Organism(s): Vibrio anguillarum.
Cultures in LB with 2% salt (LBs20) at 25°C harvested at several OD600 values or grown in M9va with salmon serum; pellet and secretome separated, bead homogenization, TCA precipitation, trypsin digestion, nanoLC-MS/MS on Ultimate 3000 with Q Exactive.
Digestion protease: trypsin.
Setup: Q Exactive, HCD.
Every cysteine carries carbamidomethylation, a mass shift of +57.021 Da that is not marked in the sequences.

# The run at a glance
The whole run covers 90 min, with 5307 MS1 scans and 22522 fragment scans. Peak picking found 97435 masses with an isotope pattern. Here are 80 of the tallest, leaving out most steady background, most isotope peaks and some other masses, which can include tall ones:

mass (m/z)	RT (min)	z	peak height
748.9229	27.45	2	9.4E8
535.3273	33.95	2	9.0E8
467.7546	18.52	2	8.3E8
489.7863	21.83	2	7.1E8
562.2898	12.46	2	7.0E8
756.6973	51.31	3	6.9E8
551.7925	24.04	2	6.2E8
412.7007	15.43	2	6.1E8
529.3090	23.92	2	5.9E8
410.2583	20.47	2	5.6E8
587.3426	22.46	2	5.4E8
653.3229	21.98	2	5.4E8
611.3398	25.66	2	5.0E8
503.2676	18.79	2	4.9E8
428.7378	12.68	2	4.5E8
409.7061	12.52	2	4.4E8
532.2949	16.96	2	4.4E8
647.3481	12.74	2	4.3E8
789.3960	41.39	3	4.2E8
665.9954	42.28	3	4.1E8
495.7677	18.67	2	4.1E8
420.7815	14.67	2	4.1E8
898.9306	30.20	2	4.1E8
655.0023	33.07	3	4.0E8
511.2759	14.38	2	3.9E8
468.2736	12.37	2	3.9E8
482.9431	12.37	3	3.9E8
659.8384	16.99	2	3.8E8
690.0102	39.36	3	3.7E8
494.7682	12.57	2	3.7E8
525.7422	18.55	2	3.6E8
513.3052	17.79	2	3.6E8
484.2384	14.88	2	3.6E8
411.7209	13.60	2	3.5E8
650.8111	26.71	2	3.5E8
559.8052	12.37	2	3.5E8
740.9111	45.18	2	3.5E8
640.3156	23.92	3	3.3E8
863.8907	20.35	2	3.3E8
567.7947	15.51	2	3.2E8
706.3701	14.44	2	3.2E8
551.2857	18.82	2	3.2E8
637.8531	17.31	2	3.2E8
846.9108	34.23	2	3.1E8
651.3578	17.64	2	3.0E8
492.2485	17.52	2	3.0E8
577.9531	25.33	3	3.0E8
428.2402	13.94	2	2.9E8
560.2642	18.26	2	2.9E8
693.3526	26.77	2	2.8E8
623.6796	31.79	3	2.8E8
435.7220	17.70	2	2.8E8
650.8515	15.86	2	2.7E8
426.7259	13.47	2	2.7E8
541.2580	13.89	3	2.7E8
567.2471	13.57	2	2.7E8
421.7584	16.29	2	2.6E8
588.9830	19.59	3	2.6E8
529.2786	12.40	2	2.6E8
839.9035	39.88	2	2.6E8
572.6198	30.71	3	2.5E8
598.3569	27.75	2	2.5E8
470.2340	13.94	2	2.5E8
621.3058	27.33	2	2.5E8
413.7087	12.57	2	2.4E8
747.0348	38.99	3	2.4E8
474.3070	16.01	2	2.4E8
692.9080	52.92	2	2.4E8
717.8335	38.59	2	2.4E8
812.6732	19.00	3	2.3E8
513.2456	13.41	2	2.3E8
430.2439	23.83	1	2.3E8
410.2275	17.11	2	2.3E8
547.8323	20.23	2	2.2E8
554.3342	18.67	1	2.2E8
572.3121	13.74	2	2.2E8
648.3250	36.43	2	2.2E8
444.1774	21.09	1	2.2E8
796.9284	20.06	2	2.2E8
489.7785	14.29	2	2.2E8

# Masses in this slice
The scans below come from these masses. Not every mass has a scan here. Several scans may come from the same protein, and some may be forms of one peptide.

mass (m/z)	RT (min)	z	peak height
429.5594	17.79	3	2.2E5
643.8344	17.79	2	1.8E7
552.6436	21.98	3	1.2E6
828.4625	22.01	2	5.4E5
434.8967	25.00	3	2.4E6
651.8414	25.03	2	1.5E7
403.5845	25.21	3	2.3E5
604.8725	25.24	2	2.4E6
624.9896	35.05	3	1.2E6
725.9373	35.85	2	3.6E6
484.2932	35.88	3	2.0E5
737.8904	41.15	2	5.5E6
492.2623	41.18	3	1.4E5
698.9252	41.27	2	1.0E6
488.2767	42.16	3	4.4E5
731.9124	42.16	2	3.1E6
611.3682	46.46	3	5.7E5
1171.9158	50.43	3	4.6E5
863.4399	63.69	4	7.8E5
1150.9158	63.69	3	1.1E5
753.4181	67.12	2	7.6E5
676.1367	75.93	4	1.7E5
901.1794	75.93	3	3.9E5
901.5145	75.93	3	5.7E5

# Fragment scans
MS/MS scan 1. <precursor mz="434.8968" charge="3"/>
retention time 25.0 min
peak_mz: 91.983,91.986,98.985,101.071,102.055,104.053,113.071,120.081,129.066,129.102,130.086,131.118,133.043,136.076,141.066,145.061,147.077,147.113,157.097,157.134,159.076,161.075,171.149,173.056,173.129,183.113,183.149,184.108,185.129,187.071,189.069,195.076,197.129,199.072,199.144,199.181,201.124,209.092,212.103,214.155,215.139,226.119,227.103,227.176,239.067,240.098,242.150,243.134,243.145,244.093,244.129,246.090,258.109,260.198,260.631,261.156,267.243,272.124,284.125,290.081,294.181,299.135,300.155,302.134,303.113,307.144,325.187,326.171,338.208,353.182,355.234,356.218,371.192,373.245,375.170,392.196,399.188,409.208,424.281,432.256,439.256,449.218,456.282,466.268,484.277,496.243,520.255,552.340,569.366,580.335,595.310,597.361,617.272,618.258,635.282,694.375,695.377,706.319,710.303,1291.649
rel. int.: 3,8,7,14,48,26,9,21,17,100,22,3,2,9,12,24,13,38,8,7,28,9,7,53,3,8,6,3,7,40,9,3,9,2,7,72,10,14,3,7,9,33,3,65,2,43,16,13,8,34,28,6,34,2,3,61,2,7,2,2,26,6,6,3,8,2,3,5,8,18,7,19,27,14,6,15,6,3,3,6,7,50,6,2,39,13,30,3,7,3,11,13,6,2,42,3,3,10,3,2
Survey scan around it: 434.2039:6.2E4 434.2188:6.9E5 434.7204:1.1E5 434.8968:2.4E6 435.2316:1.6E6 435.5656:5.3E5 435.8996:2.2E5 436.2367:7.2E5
Best match: LLEQLADAGMNK
Match probability: 0.99
Runners-up: none
Ion assignments: 147.113 (y1), 261.156 (y2), 392.196 (y3), 449.218 (y4), 520.255 (y5), 260.631 (y5^2), 635.282 (y6), 706.319 (y7), 227.176 (b2), 356.218 (b3), 484.277 (b4), 597.361 (b5), 129.102 (y1-18), 130.086 (y1-17), 243.145 (y2-18), 244.129 (y2-17), 375.170 (y3-17), 617.272 (y6-18), 618.258 (y6-17), 338.208 (b3-18), 466.268 (b4-18), 580.335 (b5-17), 199.181 (a2), 456.282 (a4), 569.366 (a5), 244.093 (internal DAG), 258.109 (internal ADA), 300.155 (internal LAD), 303.113 (internal GMN), 353.182 (internal LEQ-18), 371.192 (internal LEQ), 101.071 (immonium Q), 102.055 (immonium E), 104.053 (immonium M)

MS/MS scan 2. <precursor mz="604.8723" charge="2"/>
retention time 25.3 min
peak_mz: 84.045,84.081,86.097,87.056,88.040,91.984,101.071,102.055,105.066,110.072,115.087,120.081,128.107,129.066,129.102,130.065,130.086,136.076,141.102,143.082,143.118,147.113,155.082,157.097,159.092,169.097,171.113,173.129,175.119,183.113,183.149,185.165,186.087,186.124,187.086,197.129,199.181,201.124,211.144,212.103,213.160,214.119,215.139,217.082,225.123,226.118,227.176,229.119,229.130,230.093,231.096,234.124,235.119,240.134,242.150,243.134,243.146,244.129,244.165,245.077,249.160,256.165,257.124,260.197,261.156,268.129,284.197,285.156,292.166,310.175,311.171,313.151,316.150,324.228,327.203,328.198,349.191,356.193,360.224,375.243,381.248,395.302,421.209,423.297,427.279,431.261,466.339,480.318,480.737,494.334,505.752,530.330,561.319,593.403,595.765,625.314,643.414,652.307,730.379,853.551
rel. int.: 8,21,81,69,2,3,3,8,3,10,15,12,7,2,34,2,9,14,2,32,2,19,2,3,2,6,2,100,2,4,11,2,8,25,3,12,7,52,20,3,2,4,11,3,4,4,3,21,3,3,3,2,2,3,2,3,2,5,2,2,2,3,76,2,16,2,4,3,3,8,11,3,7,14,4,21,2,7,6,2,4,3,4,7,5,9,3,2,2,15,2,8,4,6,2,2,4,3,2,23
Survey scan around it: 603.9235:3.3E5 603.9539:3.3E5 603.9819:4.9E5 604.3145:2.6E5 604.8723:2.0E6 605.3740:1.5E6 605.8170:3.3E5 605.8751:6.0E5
Best match: AANVPLIVAVNK
Match probability: 0.99
Runners-up: none
Ion assignments: 147.113 (y1), 261.156 (y2), 360.224 (y3), 431.261 (y4), 530.330 (y5), 643.414 (y6), 853.551 (y8), 427.279 (y8^2), 143.082 (b2), 257.124 (b3), 356.193 (b4), 129.102 (y1-18), 130.086 (y1-17), 243.146 (y2-18), 244.129 (y2-17), 115.087 (a2), 229.130 (a3), 328.198 (a4), 284.197 (internal IVA), 285.156 (internal ANV), 311.171 (internal NVP), 324.228 (internal PLI), 423.297 (internal VPLI), 494.334 (internal PLIVA), 593.403 (internal PLIVAV), 84.081 (immonium K-17), 86.097 (immonium L/I), 87.056 (immonium N)

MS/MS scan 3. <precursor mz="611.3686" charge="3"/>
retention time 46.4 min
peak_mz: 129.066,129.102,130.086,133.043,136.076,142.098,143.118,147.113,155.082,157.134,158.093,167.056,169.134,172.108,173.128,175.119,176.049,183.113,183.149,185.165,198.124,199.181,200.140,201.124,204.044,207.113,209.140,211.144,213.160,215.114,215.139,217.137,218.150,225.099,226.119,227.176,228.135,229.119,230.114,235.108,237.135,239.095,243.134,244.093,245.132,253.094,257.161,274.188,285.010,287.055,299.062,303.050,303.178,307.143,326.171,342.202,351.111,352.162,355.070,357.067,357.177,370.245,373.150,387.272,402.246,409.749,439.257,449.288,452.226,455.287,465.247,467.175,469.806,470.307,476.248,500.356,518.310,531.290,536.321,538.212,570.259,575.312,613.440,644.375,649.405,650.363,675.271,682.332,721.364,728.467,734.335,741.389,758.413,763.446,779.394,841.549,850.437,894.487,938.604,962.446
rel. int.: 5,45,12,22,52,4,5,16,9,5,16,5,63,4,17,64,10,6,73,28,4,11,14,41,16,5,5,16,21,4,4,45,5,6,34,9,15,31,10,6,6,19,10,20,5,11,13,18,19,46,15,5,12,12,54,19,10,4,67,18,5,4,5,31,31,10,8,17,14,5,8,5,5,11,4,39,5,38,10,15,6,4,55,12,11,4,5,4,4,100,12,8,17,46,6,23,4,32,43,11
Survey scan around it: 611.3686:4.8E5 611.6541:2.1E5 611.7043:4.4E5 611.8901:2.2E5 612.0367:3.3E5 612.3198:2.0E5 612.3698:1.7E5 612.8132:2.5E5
Best match: LVVHSLNMPIDLLLVR
Match probability: 0.99
Runners-up: none
Ion assignments: 175.119 (y1), 274.188 (y2), 387.272 (y3), 500.356 (y4), 613.440 (y5), 728.467 (y6), 841.549 (y7), 938.604 (y8), 469.806 (y8^2), 213.160 (b2), 449.288 (b4), 536.321 (b5), 649.405 (b6), 763.446 (b7), 894.487 (b8), 158.093 (y1-17), 257.161 (y2-17), 370.245 (y3-17), 518.310 (b5-18), 185.165 (a2), 326.171 (internal PID), 342.202 (internal IDL), 439.257 (internal PIDL), 452.226 (internal HSLN), 455.287 (internal IDLL)

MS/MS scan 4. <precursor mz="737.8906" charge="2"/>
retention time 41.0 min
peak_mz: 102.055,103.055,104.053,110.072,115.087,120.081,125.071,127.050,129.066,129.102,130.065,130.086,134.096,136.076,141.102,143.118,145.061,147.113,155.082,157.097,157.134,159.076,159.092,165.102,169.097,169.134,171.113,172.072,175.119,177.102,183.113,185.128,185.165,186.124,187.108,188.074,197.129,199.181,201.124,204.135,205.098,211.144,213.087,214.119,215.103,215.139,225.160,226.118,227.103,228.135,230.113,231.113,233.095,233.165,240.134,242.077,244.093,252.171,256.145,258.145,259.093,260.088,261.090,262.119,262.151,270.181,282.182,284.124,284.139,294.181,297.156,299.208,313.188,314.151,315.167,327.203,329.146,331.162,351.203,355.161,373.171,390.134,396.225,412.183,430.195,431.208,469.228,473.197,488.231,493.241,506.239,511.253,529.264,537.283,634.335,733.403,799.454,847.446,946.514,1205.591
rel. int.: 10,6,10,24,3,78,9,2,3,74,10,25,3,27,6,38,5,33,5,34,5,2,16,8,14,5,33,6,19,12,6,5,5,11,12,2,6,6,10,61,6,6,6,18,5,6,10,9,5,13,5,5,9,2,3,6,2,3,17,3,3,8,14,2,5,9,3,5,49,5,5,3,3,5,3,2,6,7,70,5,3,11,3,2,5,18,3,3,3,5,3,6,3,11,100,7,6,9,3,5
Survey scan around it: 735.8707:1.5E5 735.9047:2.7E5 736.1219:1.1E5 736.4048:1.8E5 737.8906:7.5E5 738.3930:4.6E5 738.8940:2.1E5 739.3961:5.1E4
Best match: VGLGSDVNVPWFGK
Match probability: 0.99
Runners-up: none
Ion assignments: 147.113 (y1), 204.135 (y2), 351.203 (y3), 537.283 (y4), 634.335 (y5), 733.403 (y6), 847.446 (y7), 946.514 (y8), 1205.591 (y11), 157.097 (b2), 270.181 (b3), 327.203 (b4), 529.264 (b6), 130.086 (y1-17), 186.124 (y2-18), 187.108 (y2-17), 252.171 (b3-18), 396.225 (b5-18), 511.253 (b6-18), 129.102 (a2), 299.208 (a4), 127.050 (internal GS-18), 143.118 (internal GL-28), 145.061 (internal GS), 169.134 (internal VP-28), 171.113 (internal GL), 177.102 (internal FG-28), 197.129 (internal VP), 205.098 (internal FG), 214.119 (internal VN), 215.103 (internal DV), 228.135 (internal GLG), 240.134 (internal LGS-18), 242.077 (internal GSD-18), 256.145 (internal PW-28), 258.145 (internal LGS), 260.088 (internal GSD), 284.139 (internal PW), 313.188 (internal VNV), 315.167 (internal GLGS), 329.146 (internal DVN), 373.171 (internal LGSD), 431.208 (internal PWF), 488.231 (internal PWFG), 120.081 (immonium F), 159.092 (immonium W)

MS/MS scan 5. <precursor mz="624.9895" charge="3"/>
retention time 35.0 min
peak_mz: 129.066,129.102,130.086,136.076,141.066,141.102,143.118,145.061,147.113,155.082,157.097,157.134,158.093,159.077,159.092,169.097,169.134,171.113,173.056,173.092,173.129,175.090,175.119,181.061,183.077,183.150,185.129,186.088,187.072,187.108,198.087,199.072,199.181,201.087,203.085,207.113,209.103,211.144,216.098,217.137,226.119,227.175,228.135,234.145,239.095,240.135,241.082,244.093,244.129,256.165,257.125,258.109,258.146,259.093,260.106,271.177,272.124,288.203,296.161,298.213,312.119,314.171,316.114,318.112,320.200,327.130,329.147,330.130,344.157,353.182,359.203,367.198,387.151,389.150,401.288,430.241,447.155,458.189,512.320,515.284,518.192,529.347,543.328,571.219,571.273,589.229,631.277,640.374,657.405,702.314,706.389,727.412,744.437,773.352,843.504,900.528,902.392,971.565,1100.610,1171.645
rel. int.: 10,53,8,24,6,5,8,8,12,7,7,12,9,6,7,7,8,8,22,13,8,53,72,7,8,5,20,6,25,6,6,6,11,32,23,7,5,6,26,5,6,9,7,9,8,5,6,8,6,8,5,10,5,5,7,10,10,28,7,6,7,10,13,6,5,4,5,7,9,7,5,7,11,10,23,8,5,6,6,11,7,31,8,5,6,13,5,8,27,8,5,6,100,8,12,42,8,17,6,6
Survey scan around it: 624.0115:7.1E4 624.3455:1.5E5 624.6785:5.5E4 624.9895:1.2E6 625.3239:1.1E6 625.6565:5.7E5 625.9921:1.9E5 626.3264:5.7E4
Best match: AMGEEALAEAGVSQQLLR
Match probability: 0.99
Runners-up: none
Ion assignments: 175.119 (y1), 288.203 (y2), 401.288 (y3), 529.347 (y4), 657.405 (y5), 744.437 (y6), 843.504 (y7), 900.528 (y8), 971.565 (y9), 1100.610 (y10), 1171.645 (y11), 203.085 (b2), 260.106 (b3), 389.150 (b4), 518.192 (b5), 589.229 (b6), 702.314 (b7), 773.352 (b8), 902.392 (b9), 158.093 (y1-17), 271.177 (y2-17), 512.320 (y4-17), 640.374 (y5-17), 727.412 (y6-17), 571.219 (b6-18), 175.090 (a2), 129.066 (internal AG), 129.102 (internal GV-28), 157.097 (internal GV), 157.134 (internal AL-28), 159.077 (internal GE-28), 169.097 (internal VS-18), 173.092 (internal EA-28), 183.077 (internal EA-18), 185.129 (internal AL), 187.072 (internal GE), 187.108 (internal VS), 198.087 (internal SQ-18), 199.181 (internal LL-28), 201.087 (internal EA), 216.098 (internal SQ), 226.119 (internal GVS-18), 227.175 (internal LL), 228.135 (internal AGV), 241.082 (internal EE-18), 244.129 (internal GVS), 256.165 (internal ALA), 257.125 (internal QQ), 258.109 (internal EAG), 259.093 (internal EE), 272.124 (internal AEA), 296.161 (internal EAL-18), 312.119 (internal EEA-18), 314.171 (internal EAL), 316.114 (internal GEE), 318.112 (internal MGE), 329.147 (internal AEAG), 330.130 (internal EEA), 344.157 (internal SQQ), 387.151 (internal GEEA), 447.155 (internal MGEE)

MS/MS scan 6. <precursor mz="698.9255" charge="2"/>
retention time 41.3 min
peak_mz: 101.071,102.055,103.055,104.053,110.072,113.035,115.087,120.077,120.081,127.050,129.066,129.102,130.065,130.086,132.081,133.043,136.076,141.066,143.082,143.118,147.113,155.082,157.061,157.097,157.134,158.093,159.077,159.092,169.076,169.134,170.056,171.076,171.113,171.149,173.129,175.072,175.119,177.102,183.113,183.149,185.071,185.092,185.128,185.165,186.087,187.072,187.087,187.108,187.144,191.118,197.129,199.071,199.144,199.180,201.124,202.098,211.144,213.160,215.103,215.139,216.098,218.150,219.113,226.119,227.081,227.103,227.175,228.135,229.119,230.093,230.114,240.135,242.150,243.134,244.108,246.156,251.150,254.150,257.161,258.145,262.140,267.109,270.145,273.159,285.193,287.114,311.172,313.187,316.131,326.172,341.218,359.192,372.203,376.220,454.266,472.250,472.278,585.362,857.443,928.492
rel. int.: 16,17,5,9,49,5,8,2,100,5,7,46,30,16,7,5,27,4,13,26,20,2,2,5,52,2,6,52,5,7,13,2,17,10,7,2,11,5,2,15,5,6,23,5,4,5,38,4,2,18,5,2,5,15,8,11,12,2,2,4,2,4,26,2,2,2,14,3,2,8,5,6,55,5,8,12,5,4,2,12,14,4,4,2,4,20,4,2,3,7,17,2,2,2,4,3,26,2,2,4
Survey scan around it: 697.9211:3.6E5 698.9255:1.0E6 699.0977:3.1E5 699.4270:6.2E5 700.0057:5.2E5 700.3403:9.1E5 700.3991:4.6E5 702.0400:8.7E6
Best match: ALGASSILVLPIDK
Match probability: 0.50
Runners-up: none of these (0.50)
Ion assignments: 147.113 (y1), 262.140 (y2), 472.278 (y4), 585.362 (y5), 185.128 (b2), 242.150 (b3), 313.187 (b4), 129.102 (y1-18), 130.086 (y1-17), 454.266 (y4-18), 157.134 (a2), 285.193 (a4)

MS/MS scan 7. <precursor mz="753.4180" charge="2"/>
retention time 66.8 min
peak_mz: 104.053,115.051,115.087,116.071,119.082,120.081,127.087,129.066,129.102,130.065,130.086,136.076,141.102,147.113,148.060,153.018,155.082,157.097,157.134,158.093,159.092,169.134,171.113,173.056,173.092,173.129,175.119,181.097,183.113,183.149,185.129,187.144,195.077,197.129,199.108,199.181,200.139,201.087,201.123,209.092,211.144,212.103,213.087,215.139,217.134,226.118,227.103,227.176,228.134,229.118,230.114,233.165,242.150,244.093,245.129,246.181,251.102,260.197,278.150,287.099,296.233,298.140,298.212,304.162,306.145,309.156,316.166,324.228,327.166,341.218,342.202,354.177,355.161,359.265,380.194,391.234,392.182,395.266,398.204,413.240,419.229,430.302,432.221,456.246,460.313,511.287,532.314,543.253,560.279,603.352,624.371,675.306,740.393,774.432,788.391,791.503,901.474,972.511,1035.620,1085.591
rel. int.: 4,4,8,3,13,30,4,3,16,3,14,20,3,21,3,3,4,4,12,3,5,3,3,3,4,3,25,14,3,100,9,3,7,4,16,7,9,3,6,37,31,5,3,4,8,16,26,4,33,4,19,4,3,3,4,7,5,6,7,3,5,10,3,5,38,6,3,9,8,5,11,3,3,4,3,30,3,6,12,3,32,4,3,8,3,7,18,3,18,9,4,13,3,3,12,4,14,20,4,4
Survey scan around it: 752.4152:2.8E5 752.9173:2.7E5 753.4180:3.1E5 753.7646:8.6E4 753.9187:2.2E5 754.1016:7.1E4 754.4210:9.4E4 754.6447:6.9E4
Best match: (carb)-AILDYLQSEALVK
Match probability: 0.35
Runners-up: none of these (0.65)
Ion assignments: 147.113 (y1), 246.181 (y2), 359.265 (y3), 430.302 (y4), 774.432 (y7), 115.051 (b1), 228.134 (b2), 341.218 (b3), 456.246 (b4), 129.102 (y1-18), 130.086 (y1-17), 200.139 (a2), 136.076 (immonium Y)

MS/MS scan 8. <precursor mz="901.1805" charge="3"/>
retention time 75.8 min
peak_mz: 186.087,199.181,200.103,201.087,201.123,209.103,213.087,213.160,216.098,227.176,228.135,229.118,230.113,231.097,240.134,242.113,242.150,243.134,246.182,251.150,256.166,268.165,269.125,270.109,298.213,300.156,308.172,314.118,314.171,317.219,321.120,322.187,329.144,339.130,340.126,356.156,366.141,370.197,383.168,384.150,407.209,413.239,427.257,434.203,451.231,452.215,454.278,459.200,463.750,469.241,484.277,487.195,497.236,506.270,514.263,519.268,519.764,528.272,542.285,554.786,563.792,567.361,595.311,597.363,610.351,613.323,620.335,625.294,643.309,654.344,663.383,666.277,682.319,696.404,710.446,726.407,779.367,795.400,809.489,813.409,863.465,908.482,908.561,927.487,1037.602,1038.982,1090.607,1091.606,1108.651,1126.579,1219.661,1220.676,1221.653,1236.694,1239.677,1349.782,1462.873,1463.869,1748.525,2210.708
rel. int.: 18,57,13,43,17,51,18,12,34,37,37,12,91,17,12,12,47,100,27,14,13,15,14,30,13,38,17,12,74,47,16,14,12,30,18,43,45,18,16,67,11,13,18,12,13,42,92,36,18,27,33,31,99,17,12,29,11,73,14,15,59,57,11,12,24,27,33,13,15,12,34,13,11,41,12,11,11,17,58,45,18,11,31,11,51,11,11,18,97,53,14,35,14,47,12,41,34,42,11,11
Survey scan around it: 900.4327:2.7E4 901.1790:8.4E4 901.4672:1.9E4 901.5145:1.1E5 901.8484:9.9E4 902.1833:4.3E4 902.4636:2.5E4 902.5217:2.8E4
Best match: QGTNIEGLLEAILLQAEVLELHAVK
Match probability: 0.99
Runners-up: none
Ion assignments: 246.182 (y2), 317.219 (y3), 454.278 (y4), 567.361 (y5), 696.404 (y6), 809.489 (y7), 908.561 (y8), 1037.602 (y9), 1108.651 (y10), 1236.694 (y11), 1349.782 (y12), 1462.873 (y13), 186.087 (b2), 514.263 (b5), 643.309 (b6), 813.409 (b8), 1126.579 (b11), 1239.677 (b12), 1091.606 (y10-17), 1219.661 (y11-17), 269.125 (b3-18), 270.109 (b3-17), 383.168 (b4-18), 384.150 (b4-17), 497.236 (b5-17), 625.294 (b6-18), 682.319 (b7-18), 795.400 (b8-18), 908.482 (b9-18), 1221.653 (b12-18), 298.213 (internal AIL), 300.156 (internal IEG), 308.172 (internal HAV), 314.171 (internal LEA), 322.187 (internal LHA), 329.144 (internal QAE), 413.239 (internal IEGL), 427.257 (internal LLEA), 451.231 (internal ELHA), 1463.869 (y13 isotope)

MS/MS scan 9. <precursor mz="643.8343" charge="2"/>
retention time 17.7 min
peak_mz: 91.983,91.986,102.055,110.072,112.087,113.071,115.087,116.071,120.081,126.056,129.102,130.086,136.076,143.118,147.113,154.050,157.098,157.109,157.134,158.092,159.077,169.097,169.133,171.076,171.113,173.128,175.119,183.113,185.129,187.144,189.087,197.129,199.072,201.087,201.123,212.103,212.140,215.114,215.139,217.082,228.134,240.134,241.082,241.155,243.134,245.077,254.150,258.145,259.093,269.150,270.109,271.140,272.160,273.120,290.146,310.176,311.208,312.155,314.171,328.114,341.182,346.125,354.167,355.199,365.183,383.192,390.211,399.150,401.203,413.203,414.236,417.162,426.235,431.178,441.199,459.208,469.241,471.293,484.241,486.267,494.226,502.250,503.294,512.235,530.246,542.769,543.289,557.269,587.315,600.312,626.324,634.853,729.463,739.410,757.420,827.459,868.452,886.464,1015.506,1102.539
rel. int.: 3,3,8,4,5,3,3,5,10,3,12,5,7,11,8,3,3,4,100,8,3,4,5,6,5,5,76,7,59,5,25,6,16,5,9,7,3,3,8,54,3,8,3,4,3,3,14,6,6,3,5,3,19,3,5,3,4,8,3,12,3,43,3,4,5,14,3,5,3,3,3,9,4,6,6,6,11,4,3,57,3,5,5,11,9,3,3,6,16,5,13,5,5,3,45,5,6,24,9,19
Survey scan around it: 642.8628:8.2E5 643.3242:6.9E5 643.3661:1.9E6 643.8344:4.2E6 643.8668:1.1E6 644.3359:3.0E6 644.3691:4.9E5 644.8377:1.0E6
Best match: ALSEEIGTPVDR
Match probability: 0.99
Runners-up: none
Ion assignments: 175.119 (y1), 290.146 (y2), 486.267 (y4), 587.315 (y5), 757.420 (y7), 886.464 (y8), 1015.506 (y9), 1102.539 (y10), 185.129 (b2), 272.160 (b3), 401.203 (b4), 530.246 (b5), 157.109 (y1-18), 158.092 (y1-17), 273.120 (y2-17), 469.241 (y4-17), 626.324 (y6-18), 739.410 (y7-18), 868.452 (y8-18), 542.769 (y10-18^2), 254.150 (b3-18), 383.192 (b4-18), 512.235 (b5-18), 157.134 (a2), 502.250 (a5), 143.118 (internal IG-28), 159.077 (internal GT), 169.133 (internal PV-28), 171.113 (internal IG), 173.128 (internal LS-28), 183.113 (internal LS-18), 189.087 (internal SE-28), 197.129 (internal PV), 199.072 (internal SE-18), 201.123 (internal LS), 215.139 (internal EI-28), 217.082 (internal SE), 241.082 (internal EE-18), 243.134 (internal EI), 259.093 (internal EE), 312.155 (internal PVD), 328.114 (internal SEE-18), 346.125 (internal SEE), 355.199 (internal GTPV), 413.203 (internal TPVD), 459.208 (internal LSEE), 102.055 (immonium E), 112.087 (immonium R-17)

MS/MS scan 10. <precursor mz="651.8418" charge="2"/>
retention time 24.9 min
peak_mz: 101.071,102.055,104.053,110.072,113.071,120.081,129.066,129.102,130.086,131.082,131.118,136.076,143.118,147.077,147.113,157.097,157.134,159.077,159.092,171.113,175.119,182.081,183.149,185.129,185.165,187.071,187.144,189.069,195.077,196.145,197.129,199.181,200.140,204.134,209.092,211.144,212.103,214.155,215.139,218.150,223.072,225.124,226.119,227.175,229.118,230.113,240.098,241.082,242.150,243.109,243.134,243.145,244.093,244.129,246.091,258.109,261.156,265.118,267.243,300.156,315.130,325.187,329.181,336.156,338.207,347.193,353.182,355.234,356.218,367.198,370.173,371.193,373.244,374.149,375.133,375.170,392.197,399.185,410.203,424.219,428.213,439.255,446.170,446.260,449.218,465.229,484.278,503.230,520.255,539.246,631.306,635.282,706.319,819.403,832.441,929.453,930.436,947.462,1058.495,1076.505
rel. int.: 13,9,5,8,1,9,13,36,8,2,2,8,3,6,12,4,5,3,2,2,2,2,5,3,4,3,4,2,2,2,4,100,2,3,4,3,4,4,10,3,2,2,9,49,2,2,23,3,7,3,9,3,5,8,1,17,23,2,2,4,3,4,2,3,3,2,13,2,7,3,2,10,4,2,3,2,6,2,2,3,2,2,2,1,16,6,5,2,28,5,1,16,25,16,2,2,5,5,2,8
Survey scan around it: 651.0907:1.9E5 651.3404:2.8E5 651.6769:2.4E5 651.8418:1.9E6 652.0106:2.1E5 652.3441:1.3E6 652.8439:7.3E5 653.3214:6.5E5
The same neutral mass as scan 1, at another charge and at about the same time. Shared peaks include that scan's b4, y1, y2, y3, y4, y5, y6 and y7.
Best match: LLEQLADAGMNK
Match probability: 0.99
Runners-up: none
Ion assignments: 147.113 (y1), 261.156 (y2), 392.197 (y3), 449.218 (y4), 520.255 (y5), 635.282 (y6), 706.319 (y7), 819.403 (y8), 410.203 (y8^2), 947.462 (y9), 1076.505 (y10), 227.175 (b2), 356.218 (b3), 484.278 (b4), 129.102 (y1-18), 130.086 (y1-17), 243.145 (y2-18), 244.129 (y2-17), 375.170 (y3-17), 503.230 (y5-17), 929.453 (y9-18), 930.436 (y9-17), 465.229 (y9-18^2), 1058.495 (y10-18), 338.207 (b3-18), 199.181 (a2), 129.066 (internal AG), 157.134 (internal LA-28), 159.077 (internal AD-28), 185.129 (internal LA), 187.071 (internal AD), 189.069 (internal GM), 214.155 (internal QL-28), 215.139 (internal LE-28), 225.124 (internal LE-18), 230.113 (internal EQ-28), 240.098 (internal EQ-18), 242.150 (internal QL), 243.134 (internal LE), 244.093 (internal DAG), 246.091 (internal MN), 258.109 (internal EQ), 300.156 (internal LAD), 315.130 (internal ADAG), 353.182 (internal LEQ-18), 371.193 (internal LEQ), 374.149 (internal AGMN), 375.133 (internal DAGM), 428.213 (internal QLAD), 101.071 (immonium Q), 102.055 (immonium E), 104.053 (immonium M)

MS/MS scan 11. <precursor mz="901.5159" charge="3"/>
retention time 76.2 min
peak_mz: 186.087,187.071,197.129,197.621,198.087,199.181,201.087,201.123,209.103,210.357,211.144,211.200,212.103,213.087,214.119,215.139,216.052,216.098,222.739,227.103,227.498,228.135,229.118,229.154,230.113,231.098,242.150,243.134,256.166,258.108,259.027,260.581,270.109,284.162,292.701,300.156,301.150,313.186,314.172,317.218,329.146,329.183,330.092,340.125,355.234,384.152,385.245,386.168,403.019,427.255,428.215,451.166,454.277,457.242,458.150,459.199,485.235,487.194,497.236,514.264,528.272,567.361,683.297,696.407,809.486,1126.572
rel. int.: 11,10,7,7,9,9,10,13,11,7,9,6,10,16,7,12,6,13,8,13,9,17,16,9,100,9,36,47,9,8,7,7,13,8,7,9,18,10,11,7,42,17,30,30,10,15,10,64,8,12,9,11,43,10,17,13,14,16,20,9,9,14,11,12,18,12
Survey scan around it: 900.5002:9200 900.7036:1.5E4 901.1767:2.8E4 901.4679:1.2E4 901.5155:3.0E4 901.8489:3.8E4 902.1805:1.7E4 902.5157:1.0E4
Best match: QGTNIEGLLEAILLQAEVLELHAVK selected as M+1
Match probability: 0.90
Runners-up: none
Ion assignments: 317.218 (y3), 454.277 (y4), 567.361 (y5), 696.407 (y6), 809.486 (y7), 186.087 (b2), 514.264 (b5), 1126.572 (b11), 229.154 (y2-17), 270.109 (b3-17), 384.152 (b4-17), 497.236 (b5-17), 683.297 (b7-17)

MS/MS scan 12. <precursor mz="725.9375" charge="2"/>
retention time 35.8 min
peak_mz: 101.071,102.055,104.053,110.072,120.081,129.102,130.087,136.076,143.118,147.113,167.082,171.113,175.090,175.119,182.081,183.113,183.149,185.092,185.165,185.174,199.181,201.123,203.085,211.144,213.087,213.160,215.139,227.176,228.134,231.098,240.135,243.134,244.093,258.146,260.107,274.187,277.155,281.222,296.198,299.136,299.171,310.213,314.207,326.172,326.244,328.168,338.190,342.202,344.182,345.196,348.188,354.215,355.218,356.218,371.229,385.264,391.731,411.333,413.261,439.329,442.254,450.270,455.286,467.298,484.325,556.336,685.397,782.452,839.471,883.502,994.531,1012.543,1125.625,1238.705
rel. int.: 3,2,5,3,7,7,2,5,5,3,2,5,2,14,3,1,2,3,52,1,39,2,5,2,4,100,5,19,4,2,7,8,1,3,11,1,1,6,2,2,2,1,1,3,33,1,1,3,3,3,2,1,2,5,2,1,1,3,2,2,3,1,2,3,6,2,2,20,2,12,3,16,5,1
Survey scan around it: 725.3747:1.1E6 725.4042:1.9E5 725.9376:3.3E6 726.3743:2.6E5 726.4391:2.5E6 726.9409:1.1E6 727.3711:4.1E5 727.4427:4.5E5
Best match: LVLIETPSNPLVR
Match probability: 0.99
Runners-up: none
Ion assignments: 175.119 (y1), 274.187 (y2), 484.325 (y4), 685.397 (y6), 782.452 (y7), 391.731 (y7^2), 883.502 (y8), 442.254 (y8^2), 1012.543 (y9), 1125.625 (y10), 1238.705 (y11), 213.160 (b2), 326.244 (b3), 439.329 (b4), 467.298 (y4-17), 994.531 (y9-18), 185.165 (a2), 411.333 (a4), 167.082 (internal PS-18), 183.149 (internal PL-28), 185.092 (internal PS), 199.181 (internal LI-28), 211.144 (internal PL), 213.087 (internal ET-18), 215.139 (internal IE-28), 227.176 (internal LI), 231.098 (internal ET), 243.134 (internal IE), 299.136 (internal PSN), 310.213 (internal PLV), 326.172 (internal IET-18), 344.182 (internal IET), 356.218 (internal LIE), 455.286 (internal VLIE), 102.055 (immonium E)

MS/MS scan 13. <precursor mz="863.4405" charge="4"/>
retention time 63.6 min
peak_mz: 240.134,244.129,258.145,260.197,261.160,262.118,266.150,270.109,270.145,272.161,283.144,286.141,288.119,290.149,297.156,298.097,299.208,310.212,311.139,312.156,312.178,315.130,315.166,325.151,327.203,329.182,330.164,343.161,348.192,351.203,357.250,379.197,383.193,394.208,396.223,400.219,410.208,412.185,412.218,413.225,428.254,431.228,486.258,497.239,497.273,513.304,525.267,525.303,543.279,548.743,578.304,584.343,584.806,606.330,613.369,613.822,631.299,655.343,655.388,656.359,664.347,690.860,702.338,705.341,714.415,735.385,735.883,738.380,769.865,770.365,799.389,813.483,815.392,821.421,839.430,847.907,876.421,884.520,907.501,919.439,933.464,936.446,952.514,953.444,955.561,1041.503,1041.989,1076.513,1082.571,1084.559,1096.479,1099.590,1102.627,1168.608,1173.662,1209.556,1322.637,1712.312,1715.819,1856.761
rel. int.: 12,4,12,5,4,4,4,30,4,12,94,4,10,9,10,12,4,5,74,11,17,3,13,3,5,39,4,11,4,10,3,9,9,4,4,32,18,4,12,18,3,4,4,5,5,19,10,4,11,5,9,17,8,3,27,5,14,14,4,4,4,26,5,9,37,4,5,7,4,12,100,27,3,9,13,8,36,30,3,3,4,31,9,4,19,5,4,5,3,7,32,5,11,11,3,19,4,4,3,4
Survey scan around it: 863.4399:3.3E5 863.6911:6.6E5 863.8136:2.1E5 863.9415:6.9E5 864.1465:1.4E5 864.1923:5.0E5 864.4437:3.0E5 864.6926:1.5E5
Best match: YFVSQLTLFSLAESLGGVESLICHPASMTHR
Match probability: 0.99
Runners-up: none
Ion assignments: 312.178 (y2), 413.225 (y3), 631.299 (y5), 702.338 (y6), 799.389 (y7), 936.446 (y8), 1096.479 (y9), 548.743 (y9^2), 1209.556 (y10), 1322.637 (y11), 705.341 (y12^2), 769.865 (y13^2), 847.907 (y15^2), 876.421 (y16^2), 1076.513 (y20^2), 311.139 (b2), 410.208 (b3), 497.239 (b4), 738.380 (b6), 839.430 (b7), 952.514 (b8), 1099.590 (b9), 343.161 (y6-17^2), 821.421 (b7-18), 1168.608 (b10-18), 283.144 (a2), 240.134 (internal SLG-18), 258.145 (internal SLG), 261.160 (internal LF), 270.109 (internal AES-18), 272.161 (internal SLA), 286.141 (internal GVE), 288.119 (internal AES), 297.156 (internal VSQ-18), 298.097 (internal CH), 312.156 (internal ESL-18), 315.166 (internal VSQ), 327.203 (internal LGGV), 329.182 (internal SQL), 330.164 (internal ESL), 348.192 (internal LFS), 428.254 (internal VSQL)

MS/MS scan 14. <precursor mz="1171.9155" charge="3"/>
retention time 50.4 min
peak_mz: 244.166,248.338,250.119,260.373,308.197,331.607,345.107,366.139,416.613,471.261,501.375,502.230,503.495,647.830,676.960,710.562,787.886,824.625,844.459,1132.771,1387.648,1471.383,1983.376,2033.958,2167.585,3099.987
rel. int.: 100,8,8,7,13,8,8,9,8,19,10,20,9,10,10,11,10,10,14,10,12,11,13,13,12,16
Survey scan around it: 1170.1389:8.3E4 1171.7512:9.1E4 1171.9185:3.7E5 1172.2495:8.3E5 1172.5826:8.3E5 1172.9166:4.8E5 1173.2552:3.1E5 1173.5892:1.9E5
Best match: TGIESDSQYHAVVPPIYLSTNYSFPAFGEVPK
Match probability: 0.60
Runners-up: none of these (0.40)
Ion assignments: 244.166 (y2), 844.459 (y8), 1387.648 (b13), 308.197 (internal PPI), 471.261 (internal PPIY), 502.230 (internal PAFGE)

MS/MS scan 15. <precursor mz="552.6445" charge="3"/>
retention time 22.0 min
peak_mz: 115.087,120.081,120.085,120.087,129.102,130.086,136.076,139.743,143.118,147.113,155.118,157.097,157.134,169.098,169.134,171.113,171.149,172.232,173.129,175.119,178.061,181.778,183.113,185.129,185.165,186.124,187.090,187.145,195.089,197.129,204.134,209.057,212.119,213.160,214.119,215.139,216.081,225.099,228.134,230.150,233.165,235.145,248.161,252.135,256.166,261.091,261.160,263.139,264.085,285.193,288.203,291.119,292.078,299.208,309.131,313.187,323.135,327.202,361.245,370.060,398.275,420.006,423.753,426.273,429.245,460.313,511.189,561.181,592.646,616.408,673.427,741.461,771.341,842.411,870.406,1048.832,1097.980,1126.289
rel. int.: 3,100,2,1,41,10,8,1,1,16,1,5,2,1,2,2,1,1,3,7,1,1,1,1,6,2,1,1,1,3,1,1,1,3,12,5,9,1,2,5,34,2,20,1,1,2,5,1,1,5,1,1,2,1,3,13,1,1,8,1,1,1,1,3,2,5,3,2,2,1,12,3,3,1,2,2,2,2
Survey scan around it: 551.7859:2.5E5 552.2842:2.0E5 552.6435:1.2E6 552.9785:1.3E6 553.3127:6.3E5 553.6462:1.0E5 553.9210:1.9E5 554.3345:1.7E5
Best match: FINGHSDVIGGVVITK
Match probability: 0.99
Runners-up: none
Ion assignments: 147.113 (y1), 248.161 (y2), 361.245 (y3), 460.313 (y4), 616.408 (y6), 673.427 (y7), 261.160 (b2), 771.341 (b7), 870.406 (b8), 129.102 (y1-18), 130.086 (y1-17), 230.150 (y2-18), 233.165 (a2), 842.411 (a8), 143.118 (internal IG-28), 157.097 (internal GV), 171.113 (internal IG), 185.165 (internal VI-28), 187.145 (internal IT-28), 195.089 (internal GH), 197.129 (internal IT-18), 213.160 (internal VI), 214.119 (internal GGV), 215.139 (internal IT), 225.099 (internal HS), 228.134 (internal IN), 256.166 (internal GVV), 309.131 (internal NGH), 313.187 (internal GGVV), 327.202 (internal VIGG), 120.081 (immonium F)

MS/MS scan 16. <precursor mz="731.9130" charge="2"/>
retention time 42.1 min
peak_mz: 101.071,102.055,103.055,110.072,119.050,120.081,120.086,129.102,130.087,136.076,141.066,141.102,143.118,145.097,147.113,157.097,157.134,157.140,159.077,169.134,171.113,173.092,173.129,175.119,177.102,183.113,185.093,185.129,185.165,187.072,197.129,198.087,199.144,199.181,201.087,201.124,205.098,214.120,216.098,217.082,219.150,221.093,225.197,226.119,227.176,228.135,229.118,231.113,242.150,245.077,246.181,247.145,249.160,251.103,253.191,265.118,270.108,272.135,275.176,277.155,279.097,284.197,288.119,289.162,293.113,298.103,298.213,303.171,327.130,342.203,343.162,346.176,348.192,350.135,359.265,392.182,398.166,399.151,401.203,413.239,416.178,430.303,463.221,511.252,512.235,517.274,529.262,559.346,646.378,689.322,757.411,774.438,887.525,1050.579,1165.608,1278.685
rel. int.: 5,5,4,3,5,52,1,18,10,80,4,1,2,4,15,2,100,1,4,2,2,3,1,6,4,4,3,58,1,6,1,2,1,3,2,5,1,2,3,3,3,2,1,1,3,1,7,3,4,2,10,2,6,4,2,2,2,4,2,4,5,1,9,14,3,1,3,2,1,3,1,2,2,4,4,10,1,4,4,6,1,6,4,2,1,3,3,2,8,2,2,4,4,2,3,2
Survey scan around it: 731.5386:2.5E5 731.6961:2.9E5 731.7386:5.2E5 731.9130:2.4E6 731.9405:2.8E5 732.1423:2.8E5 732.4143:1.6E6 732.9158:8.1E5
Best match: AILDYLQSEALVK
Match probability: 0.99
Runners-up: none
Ion assignments: 147.113 (y1), 246.181 (y2), 359.265 (y3), 430.303 (y4), 559.346 (y5), 646.378 (y6), 774.438 (y7), 887.525 (y8), 1050.579 (y9), 1165.608 (y10), 1278.685 (y11), 185.129 (b2), 298.213 (b3), 413.239 (b4), 129.102 (y1-18), 130.087 (y1-17), 757.411 (y7-17), 157.134 (a2), 173.092 (internal EA-28), 198.087 (internal QS-18), 199.181 (internal IL-28), 201.087 (internal EA), 201.124 (internal LD-28), 216.098 (internal QS), 217.082 (internal SE), 227.176 (internal IL), 229.118 (internal LD), 242.150 (internal LQ), 249.160 (internal YL-28), 251.103 (internal DY-28), 270.108 (internal SEA-18), 277.155 (internal YL), 279.097 (internal DY), 284.197 (internal ALV), 288.119 (internal SEA), 342.203 (internal ILD), 392.182 (internal LDY), 401.203 (internal SEAL), 416.178 (internal QSEA), 101.071 (immonium Q), 102.055 (immonium E), 136.076 (immonium Y)

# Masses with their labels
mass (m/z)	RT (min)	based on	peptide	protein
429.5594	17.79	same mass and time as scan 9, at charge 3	ALSEEIGTPVDR	infB
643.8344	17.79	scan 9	ALSEEIGTPVDR	infB
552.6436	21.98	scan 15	FINGHSDVIGGVVITK	O-succinylhomoserine (Thiol)-lyase (A0A1Q1KU82)
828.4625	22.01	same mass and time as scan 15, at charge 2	FINGHSDVIGGVVITK	O-succinylhomoserine (Thiol)-lyase (A0A1Q1KU82)
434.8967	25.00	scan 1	LLEQLADAGMNK	infB
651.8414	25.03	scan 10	LLEQLADAGMNK	infB
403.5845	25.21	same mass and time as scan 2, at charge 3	AANVPLIVAVNK	infB
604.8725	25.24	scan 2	AANVPLIVAVNK	infB
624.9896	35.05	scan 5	AMGEEALAEAGVSQQLLR	O-succinylhomoserine (Thiol)-lyase (A0A1Q1KU82)
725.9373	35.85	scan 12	LVLIETPSNPLVR	O-succinylhomoserine (Thiol)-lyase (A0A1Q1KU82)
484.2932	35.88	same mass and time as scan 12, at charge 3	LVLIETPSNPLVR	O-succinylhomoserine (Thiol)-lyase (A0A1Q1KU82)
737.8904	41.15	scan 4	VGLGSDVNVPWFGK	ompK
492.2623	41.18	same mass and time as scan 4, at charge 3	VGLGSDVNVPWFGK	ompK
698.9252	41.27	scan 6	ALGASSILVLPIDK (only a guess)	hisG, if the peptide is right
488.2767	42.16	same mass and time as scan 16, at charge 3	AILDYLQSEALVK	O-succinylhomoserine (Thiol)-lyase (A0A1Q1KU82)
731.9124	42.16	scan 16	AILDYLQSEALVK	O-succinylhomoserine (Thiol)-lyase (A0A1Q1KU82)
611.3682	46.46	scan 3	LVVHSLNMPIDLLLVR	hisG
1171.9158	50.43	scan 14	TGIESDSQYHAVVPPIYLSTNYSFPAFGEVPK (uncertain)	O-succinylhomoserine (Thiol)-lyase (A0A1Q1KU82), if the peptide is right
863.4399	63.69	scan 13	YFVSQLTLFSLAESLGGVESLICHPASMTHR	O-succinylhomoserine (Thiol)-lyase (A0A1Q1KU82)
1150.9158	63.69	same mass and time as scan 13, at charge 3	YFVSQLTLFSLAESLGGVESLICHPASMTHR	O-succinylhomoserine (Thiol)-lyase (A0A1Q1KU82)
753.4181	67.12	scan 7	(carb)-AILDYLQSEALVK (only a guess)	O-succinylhomoserine (Thiol)-lyase (A0A1Q1KU82), if the peptide is right
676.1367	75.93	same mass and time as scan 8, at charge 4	QGTNIEGLLEAILLQAEVLELHAVK	infB
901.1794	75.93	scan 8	QGTNIEGLLEAILLQAEVLELHAVK	infB
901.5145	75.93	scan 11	QGTNIEGLLEAILLQAEVLELHAVK selected as M+1	infB

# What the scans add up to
- Scans 1, 2, 8, 9, 10 and 11: 4 peptides of Translation initiation factor IF-2 (infB, A0AAW4BDM8). These scans cover residues 8-31, 502-513 and 551-575 of its 904 residues.
- Scans 5, 12, 13, 15 and 16: 5 peptides of O-succinylhomoserine (Thiol)-lyase (DYL72_06115, A0A1Q1KU82). These scans cover residues 141-153, 200-215, 262-274 and 314-362 of its 388 residues. Scans 7 and 14 may belong here too.